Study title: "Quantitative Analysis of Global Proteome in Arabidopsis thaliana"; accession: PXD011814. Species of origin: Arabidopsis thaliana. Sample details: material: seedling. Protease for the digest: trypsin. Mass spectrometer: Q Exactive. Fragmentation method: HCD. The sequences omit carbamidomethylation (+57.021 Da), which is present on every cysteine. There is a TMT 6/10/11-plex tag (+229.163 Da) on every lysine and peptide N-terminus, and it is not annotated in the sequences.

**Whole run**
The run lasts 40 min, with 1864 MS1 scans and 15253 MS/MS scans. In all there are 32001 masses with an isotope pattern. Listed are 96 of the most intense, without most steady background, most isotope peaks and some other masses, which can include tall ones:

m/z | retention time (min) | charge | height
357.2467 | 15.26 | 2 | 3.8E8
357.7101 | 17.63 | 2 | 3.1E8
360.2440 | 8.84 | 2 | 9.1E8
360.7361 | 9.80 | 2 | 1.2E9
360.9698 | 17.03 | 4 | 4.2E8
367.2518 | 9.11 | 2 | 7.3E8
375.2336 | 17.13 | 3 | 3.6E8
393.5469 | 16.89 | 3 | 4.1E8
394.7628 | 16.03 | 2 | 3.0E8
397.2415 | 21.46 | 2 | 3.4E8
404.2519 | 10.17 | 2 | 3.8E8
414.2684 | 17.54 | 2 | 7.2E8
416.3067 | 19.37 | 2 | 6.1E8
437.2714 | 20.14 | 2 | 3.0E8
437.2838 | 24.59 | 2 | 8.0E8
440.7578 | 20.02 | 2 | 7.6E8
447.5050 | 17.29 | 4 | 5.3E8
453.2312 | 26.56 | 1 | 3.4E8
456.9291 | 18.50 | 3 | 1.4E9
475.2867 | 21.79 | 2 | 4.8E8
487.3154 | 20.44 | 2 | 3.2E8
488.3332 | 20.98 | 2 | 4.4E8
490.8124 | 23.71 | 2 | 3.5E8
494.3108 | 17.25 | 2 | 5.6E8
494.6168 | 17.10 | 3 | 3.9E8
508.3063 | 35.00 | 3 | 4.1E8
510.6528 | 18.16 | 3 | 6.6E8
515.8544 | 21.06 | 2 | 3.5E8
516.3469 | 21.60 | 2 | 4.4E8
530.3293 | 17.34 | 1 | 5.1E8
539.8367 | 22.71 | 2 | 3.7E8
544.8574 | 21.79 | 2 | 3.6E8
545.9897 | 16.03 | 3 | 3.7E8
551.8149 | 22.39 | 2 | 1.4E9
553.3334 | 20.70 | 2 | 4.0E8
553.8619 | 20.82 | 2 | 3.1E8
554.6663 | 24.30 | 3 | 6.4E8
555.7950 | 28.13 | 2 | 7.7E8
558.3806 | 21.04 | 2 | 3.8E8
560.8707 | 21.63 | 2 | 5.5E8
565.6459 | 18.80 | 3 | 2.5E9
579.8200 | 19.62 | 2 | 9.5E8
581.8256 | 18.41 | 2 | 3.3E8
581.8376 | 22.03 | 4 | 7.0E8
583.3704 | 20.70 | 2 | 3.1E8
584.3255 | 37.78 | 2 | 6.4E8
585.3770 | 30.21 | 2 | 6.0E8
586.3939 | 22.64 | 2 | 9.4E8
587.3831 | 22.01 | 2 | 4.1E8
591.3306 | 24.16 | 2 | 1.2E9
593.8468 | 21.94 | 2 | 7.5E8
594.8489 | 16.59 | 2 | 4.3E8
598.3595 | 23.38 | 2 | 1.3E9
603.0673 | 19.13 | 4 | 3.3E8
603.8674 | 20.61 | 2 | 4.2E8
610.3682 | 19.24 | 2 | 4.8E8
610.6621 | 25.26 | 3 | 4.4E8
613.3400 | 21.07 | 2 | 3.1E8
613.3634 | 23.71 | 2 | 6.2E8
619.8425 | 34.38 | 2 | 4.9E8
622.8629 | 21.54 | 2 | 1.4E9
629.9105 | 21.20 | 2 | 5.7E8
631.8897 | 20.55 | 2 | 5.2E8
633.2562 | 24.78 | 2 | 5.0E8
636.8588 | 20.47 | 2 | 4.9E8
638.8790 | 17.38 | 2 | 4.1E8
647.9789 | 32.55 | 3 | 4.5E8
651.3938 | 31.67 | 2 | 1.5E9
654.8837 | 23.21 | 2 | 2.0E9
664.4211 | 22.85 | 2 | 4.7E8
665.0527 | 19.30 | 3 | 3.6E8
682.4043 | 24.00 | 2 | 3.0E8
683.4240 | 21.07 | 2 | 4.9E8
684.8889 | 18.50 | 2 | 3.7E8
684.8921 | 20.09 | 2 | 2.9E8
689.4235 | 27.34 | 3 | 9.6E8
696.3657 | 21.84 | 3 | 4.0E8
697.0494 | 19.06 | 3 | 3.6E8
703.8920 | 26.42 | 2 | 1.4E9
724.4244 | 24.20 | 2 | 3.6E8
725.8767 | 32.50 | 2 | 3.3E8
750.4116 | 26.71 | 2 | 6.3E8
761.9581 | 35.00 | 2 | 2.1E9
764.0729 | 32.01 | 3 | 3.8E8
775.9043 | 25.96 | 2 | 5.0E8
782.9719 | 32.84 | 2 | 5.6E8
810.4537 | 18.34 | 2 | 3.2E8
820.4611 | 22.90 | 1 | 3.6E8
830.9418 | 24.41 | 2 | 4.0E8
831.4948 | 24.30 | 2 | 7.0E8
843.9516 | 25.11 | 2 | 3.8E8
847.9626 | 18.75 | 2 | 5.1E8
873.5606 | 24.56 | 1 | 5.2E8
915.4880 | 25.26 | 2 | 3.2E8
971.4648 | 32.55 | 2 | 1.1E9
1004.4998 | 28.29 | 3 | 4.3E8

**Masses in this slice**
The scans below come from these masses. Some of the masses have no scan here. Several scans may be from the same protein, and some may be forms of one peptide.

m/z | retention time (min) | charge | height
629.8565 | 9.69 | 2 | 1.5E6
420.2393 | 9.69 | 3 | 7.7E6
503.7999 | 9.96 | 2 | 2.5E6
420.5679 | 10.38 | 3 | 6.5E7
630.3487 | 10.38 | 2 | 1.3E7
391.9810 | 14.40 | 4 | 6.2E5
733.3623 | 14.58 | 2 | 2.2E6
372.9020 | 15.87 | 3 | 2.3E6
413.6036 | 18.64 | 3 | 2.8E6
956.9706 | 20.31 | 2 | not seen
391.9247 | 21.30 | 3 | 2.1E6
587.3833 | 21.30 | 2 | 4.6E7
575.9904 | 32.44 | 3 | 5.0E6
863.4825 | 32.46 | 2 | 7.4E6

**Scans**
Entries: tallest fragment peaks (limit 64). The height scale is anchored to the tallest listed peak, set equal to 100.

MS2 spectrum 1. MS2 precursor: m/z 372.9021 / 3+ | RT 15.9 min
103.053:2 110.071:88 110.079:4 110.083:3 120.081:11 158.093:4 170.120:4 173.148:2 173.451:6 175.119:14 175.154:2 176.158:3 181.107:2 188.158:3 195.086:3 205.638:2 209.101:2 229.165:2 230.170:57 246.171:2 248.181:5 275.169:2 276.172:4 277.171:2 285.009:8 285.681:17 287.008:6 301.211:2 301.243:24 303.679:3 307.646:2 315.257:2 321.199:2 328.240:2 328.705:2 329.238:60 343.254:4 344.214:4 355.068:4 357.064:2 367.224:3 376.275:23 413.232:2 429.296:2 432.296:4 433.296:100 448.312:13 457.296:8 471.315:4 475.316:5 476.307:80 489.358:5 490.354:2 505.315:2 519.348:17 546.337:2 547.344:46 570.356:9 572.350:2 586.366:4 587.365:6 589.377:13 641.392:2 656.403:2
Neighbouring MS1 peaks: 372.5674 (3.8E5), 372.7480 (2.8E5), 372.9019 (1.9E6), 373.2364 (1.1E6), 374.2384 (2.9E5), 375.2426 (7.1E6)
Peptide call: none found

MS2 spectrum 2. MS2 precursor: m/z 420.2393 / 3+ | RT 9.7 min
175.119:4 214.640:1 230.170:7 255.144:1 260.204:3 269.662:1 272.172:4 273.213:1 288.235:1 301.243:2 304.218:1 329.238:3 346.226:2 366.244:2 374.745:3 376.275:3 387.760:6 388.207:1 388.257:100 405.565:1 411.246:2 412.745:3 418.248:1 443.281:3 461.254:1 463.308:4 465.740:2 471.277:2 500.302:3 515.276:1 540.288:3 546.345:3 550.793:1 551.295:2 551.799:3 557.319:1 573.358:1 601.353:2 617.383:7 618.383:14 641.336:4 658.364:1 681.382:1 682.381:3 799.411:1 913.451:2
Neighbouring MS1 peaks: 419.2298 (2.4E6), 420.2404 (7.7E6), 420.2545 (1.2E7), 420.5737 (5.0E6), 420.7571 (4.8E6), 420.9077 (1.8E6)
Peptide call: VNGTTERPR
How sure: confident
Fragment matches: 175.12: y(1), 272.17: y(2), 214.64: y(3) 2+, 557.32: y(4), 658.36: y(5), 465.74: y(8) 2+, 329.24: b(1), 443.28: b(2), 500.30: b(3), 601.35: b(4), 255.14: y(2)-NH3, 411.25: y(3)-NH3, 540.29: y(4)-NH3, 641.34: y(5)-NH3, 799.41: y(7)-NH3, 913.45: y(8)-NH3, 301.24: a(1), 573.36: a(4), 230.17: whole tag

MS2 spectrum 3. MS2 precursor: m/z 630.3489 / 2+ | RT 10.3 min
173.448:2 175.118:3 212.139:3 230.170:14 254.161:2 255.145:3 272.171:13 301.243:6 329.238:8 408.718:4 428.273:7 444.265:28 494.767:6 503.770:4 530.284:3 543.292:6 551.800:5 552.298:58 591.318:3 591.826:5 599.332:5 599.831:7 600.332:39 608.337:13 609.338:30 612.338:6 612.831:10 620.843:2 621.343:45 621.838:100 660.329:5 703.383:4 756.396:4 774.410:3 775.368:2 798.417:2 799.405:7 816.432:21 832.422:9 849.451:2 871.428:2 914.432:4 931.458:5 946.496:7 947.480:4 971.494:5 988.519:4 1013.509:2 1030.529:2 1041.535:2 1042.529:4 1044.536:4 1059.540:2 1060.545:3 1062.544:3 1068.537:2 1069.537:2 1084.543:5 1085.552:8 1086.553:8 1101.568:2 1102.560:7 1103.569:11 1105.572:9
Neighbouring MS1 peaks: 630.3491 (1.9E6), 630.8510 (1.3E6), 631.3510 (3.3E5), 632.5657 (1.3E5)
Relative to scan 2, this peptide measures about 0.99 Da heavier. Recurring here: that scan's b(1), y(1) and y(2). Moved by the same mass: that scan's b(2) to 444.27.
Peptide call: VN[+0.9840]GTTERPR
How sure: confident
Fragment matches: 175.12: y(1), 272.17: y(2), 428.27: y(3), 816.43: y(7), 408.72: y(7) 2+, 931.46: y(8), 329.24: b(1), 444.27: b(2), 703.38: b(5), 832.42: b(6), 988.52: b(7), 494.77: b(7) 2+, 543.29: b(8) 2+, 254.16: y(2)-H2O, 255.15: y(2)-NH3, 798.42: y(7)-H2O, 799.41: y(7)-NH3, 914.43: y(8)-NH3, 971.49: b(7)-NH3, 301.24: a(1), 621.34: parent-H2O 2+, 621.84: parent-NH3 2+, 230.17: whole tag

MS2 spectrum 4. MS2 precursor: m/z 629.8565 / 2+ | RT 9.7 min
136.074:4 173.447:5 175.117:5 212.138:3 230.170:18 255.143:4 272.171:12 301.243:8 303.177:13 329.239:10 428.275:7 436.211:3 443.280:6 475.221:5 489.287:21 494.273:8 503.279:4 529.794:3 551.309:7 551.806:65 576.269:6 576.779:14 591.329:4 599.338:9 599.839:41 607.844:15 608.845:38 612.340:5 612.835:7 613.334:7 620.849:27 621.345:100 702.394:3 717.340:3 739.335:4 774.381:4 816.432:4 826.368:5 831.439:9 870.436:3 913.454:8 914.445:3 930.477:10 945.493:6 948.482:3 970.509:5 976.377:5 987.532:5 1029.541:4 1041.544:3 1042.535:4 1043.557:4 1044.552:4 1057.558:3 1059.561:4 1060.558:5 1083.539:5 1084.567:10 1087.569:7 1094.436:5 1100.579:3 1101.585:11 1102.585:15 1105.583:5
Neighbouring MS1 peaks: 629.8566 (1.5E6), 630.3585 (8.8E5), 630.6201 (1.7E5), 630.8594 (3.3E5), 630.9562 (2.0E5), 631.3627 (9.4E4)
Same neutral mass as scan 2, at another charge and at about the same time. Shared peaks include scan 2's b(1), b(2), y(1) and y(2).
Peptide call: VNGTTERPR
How sure: confident
Fragment matches: 175.12: y(1), 272.17: y(2), 428.28: y(3), 816.43: y(7), 930.48: y(8), 329.24: b(1), 443.28: b(2), 702.39: b(5), 831.44: b(6), 987.53: b(7), 494.27: b(7) 2+, 255.14: y(2)-NH3, 913.45: y(8)-NH3, 970.51: b(7)-NH3, 301.24: a(1), 620.85: parent-H2O 2+, 621.35: parent-NH3 2+, 230.17: whole tag

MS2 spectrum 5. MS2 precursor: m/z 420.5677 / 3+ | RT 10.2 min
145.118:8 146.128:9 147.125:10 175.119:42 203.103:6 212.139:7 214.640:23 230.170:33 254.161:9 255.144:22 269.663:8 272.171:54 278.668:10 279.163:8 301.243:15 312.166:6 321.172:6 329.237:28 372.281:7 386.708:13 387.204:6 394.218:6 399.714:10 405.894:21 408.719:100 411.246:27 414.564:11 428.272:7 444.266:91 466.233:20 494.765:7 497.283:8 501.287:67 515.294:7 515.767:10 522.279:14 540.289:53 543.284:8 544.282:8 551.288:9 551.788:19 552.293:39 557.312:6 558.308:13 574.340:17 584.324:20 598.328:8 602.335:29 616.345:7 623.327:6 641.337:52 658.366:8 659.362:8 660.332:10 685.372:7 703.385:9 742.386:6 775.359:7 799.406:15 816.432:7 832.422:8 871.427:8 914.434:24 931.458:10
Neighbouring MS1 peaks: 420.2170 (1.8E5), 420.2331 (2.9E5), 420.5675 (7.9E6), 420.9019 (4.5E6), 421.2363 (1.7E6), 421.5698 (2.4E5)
Same neutral mass as scan 3, at another charge and at about the same time. The peaks in common include scan 3's b(6), b(7) 2+, y(1), y(2), y(3), y(7), y(7) 2+ and y(8).
Peptide call: VN[+0.9840]GTTERPR
How sure: confident
Fragment matches: 175.12: y(1), 272.17: y(2), 428.27: y(3), 214.64: y(3) 2+, 557.31: y(4), 279.16: y(4) 2+, 658.37: y(5), 816.43: y(7), 408.72: y(7) 2+, 931.46: y(8), 466.23: y(8) 2+, 329.24: b(1), 444.27: b(2), 501.29: b(3), 602.34: b(4), 703.39: b(5), 832.42: b(6), 494.77: b(7) 2+, 254.16: y(2)-H2O, 255.14: y(2)-NH3, 411.25: y(3)-NH3, 540.29: y(4)-NH3, 641.34: y(5)-NH3, 321.17: y(5)-NH3 2+, 742.39: y(6)-NH3, 799.41: y(7)-NH3, 399.71: y(7)-H2O 2+, 914.43: y(8)-NH3, 584.32: b(4)-H2O, 685.37: b(5)-H2O, 301.24: a(1), 574.34: a(4), 414.56: parent-H2O 3+, 203.10: internal TT, 230.17: whole tag

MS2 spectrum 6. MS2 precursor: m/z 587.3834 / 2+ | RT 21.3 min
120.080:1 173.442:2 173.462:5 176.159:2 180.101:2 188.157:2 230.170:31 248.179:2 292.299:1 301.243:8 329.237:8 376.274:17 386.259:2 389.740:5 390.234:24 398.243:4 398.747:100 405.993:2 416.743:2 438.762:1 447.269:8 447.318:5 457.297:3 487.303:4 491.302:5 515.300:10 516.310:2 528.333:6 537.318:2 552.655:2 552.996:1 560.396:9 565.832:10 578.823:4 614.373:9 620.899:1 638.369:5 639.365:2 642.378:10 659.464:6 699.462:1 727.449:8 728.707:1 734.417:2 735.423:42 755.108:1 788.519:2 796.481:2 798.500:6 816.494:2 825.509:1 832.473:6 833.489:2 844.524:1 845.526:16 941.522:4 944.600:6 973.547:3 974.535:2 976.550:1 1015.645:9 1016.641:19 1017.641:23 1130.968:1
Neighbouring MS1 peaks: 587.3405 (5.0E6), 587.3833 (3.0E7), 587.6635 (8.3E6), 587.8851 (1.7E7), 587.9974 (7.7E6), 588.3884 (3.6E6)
Peptide call: VGEVIAK
How sure: confident
Fragment matches: 376.27: y(1), 447.32: y(2), 560.40: y(3), 659.46: y(4), 788.52: y(5), 845.53: y(6), 329.24: b(1), 386.26: b(2), 515.30: b(3), 614.37: b(4), 727.45: b(5), 798.50: b(6), 301.24: a(1), 487.30: a(3), 699.46: a(5), 230.17: whole tag

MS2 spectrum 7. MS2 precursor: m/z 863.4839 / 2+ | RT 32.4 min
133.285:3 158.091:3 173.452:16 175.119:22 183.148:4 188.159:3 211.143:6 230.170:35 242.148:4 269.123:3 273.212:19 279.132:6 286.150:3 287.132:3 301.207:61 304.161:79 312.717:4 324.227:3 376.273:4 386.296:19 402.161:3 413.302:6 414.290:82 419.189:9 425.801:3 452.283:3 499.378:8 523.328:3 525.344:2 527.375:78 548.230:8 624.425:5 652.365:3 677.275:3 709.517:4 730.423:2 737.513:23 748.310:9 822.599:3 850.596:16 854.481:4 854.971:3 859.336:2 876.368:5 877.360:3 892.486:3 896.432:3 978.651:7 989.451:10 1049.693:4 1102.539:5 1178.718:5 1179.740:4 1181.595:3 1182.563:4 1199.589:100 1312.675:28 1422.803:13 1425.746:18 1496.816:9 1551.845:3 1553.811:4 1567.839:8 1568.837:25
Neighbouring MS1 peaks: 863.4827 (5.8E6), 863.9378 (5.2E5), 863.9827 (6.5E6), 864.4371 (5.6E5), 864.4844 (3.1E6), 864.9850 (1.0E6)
Peptide call: AILPILQAEEDER
How sure: confident
Fragment matches: 175.12: y(1), 304.16: y(2), 419.19: y(3), 548.23: y(4), 677.28: y(5), 748.31: y(6), 876.37: y(7), 989.45: y(8), 1102.54: y(9), 1199.59: y(10), 1312.68: y(11), 1425.75: y(12), 301.21: b(1), 414.29: b(2), 527.38: b(3), 624.43: b(4), 737.51: b(5), 850.60: b(6), 978.65: b(7), 1049.69: b(8), 1422.80: b(11), 1551.85: b(12), 158.09: y(1)-NH3, 286.15: y(2)-H2O, 287.13: y(2)-NH3, 402.16: y(3)-NH3, 859.34: y(7)-NH3, 1182.56: y(10)-NH3, 273.21: a(1), 386.30: a(2), 499.38: a(3), 709.52: a(5), 822.60: a(6), 854.48: parent-H2O 2+, 854.97: parent-NH3 2+, 183.15: internal LP-CO, 211.14: internal LP, 242.15: internal LQ, 324.23: internal ILP, 452.28: internal PILQ, 652.37: internal PILQAE, 230.17: whole tag

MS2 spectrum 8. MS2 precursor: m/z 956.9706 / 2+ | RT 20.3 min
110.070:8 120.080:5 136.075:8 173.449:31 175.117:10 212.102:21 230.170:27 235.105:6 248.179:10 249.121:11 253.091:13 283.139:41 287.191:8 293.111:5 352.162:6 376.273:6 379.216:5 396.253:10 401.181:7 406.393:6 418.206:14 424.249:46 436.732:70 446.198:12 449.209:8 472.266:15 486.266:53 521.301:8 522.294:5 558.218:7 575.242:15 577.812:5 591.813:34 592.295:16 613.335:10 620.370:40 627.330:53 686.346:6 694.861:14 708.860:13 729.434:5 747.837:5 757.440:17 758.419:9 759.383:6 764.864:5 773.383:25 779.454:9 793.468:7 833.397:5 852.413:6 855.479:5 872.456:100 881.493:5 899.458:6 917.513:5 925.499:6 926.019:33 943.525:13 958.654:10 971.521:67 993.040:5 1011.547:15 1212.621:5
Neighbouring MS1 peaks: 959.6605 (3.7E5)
Peptide call: GHPVHDVPNAYEFTT
How sure: confident
Fragment matches: 287.19: b(1), 424.25: b(2), 521.30: b(3), 620.37: b(4), 872.46: b(6), 971.52: b(7), 486.27: b(7) 2+, 591.81: b(9) 2+, 627.33: b(10) 2+, 708.86: b(11) 2+, 773.38: b(12) 2+, 764.86: b(12)-NH3 2+, 396.25: a(2), 943.53: a(7), 212.10: internal PN, 235.11: internal AY, 249.12: internal FT, 253.09: internal HD, 283.14: internal PNA, 293.11: internal YE, 352.16: internal VHD, 446.20: internal PNAY, 575.24: internal PNAYE, 110.07: imm(H), 120.08: imm(F), 136.08: imm(Y), 230.17: whole tag

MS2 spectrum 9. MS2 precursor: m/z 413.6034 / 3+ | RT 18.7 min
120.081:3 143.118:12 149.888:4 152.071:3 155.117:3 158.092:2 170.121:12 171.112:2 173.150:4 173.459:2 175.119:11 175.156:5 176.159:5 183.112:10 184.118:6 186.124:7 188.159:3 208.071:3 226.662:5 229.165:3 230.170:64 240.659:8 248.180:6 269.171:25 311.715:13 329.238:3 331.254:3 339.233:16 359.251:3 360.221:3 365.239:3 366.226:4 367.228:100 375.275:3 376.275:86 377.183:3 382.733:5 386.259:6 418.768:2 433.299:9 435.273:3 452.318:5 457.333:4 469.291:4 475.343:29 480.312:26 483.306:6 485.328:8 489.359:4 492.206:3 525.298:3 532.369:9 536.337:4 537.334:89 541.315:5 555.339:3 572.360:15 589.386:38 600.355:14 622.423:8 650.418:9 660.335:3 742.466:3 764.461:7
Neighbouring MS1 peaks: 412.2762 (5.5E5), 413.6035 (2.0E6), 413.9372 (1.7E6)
Peptide call: HLGINVK
How sure: confident
Fragment matches: 376.28: y(1), 475.34: y(2), 589.39: y(3), 367.23: b(1), 184.12: b(1) 2+, 480.31: b(2), 240.66: b(2) 2+, 537.33: b(3), 269.17: b(3) 2+, 650.42: b(4), 764.46: b(5), 382.73: b(5) 2+, 359.25: y(1)-NH3, 457.33: y(2)-H2O, 572.36: y(3)-NH3, 742.47: y(5)-NH3, 339.23: a(1), 452.32: a(2), 622.42: a(4), 143.12: internal LG-CO, 171.11: internal LG, 230.17: whole tag

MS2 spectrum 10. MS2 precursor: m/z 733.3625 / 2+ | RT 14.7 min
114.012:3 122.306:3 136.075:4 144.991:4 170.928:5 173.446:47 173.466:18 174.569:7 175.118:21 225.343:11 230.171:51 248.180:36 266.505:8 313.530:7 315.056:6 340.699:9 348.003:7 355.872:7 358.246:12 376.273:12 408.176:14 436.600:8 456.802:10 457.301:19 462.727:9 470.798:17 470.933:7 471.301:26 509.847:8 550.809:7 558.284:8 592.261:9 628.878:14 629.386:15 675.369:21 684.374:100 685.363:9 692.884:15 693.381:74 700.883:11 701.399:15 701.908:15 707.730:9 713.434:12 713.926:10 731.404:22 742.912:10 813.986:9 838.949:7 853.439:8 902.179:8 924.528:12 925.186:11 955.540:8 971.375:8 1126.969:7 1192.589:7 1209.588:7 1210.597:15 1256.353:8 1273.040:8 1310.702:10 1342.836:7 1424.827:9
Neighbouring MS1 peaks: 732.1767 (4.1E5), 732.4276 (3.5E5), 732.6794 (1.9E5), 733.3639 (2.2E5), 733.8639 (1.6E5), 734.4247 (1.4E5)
Peptide call: no reliable match

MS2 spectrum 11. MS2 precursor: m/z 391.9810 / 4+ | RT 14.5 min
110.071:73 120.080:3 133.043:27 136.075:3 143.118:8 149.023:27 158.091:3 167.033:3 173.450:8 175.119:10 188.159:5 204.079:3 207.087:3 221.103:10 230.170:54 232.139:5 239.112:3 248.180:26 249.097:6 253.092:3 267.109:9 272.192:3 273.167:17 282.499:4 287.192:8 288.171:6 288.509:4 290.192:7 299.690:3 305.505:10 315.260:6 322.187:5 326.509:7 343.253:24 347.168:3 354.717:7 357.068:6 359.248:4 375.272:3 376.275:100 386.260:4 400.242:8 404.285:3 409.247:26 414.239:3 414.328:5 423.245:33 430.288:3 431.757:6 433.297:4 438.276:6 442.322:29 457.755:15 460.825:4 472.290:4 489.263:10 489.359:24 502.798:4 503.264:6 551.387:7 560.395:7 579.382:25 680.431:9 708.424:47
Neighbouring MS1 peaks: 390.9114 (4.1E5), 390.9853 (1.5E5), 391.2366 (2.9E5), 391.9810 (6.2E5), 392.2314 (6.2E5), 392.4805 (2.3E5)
Peptide call: LVHEHCAIK
How sure: confident
Fragment matches: 376.28: y(1), 489.36: y(2), 560.40: y(3), 343.25: b(1), 442.32: b(2), 579.38: b(3), 290.19: b(3) 2+, 708.42: b(4), 354.72: b(4) 2+, 423.25: b(5) 2+, 282.50: b(5) 3+, 503.26: b(6) 2+, 359.25: y(1)-NH3, 272.19: y(3)-NH3 2+, 414.24: b(5)-H2O 2+, 315.26: a(1), 414.33: a(2), 551.39: a(3), 680.43: a(4), 239.11: internal HE-CO, 249.10: internal HE-H2O, 267.11: internal HE, 110.07: imm(H), 133.04: imm(C(cam)), 230.17: whole tag

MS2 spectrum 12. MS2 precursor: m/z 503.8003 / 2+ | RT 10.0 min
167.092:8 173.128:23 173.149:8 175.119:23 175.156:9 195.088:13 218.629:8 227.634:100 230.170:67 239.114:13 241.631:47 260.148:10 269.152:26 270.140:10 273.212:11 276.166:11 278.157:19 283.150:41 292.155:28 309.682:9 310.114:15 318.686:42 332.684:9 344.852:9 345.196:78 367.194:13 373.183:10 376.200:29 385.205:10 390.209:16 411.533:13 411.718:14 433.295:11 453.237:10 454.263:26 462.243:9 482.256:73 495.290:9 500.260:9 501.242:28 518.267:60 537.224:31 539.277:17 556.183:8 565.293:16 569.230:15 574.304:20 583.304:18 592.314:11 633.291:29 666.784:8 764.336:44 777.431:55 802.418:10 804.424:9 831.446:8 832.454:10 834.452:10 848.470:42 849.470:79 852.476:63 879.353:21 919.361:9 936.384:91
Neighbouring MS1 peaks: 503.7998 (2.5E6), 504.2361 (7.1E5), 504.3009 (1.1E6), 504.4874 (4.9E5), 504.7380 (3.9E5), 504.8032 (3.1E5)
Peptide call: unknown

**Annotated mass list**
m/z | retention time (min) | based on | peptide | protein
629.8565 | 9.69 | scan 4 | VNGTTERPR | RPL18
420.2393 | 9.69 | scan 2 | VNGTTERPR | RPL18
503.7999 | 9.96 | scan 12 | unknown | -
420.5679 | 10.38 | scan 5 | VN[+0.9840]GTTERPR | RPL18
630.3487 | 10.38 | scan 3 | VN[+0.9840]GTTERPR | RPL18
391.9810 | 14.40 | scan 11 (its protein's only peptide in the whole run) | LVHEHCAIK | hypothetical protein (A0A7G2F8U3) (rests on one peptide)
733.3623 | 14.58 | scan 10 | unknown | -
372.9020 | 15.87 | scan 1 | unknown | -
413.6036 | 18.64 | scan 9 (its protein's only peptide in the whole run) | HLGINVK | LCY1 (rests on one peptide)
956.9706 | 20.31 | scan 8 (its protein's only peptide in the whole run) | GHPVHDVPNAYEFTT | RH50 (rests on one peptide)
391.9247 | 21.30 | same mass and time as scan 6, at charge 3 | VGEVIAK | RPL18
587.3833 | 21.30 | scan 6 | VGEVIAK | RPL18
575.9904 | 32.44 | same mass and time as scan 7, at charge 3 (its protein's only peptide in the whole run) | AILPILQAEEDER | At2g33220 (rests on one peptide)
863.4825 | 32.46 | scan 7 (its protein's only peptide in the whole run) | AILPILQAEEDER | At2g33220 (rests on one peptide)

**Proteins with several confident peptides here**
- Scans 2, 3, 4, 5 and 6: 2 peptides of Large ribosomal subunit protein uL18c (RPL18, Q9SX68). These scans cover residues 68-76 and 127-133 of its 170 residues.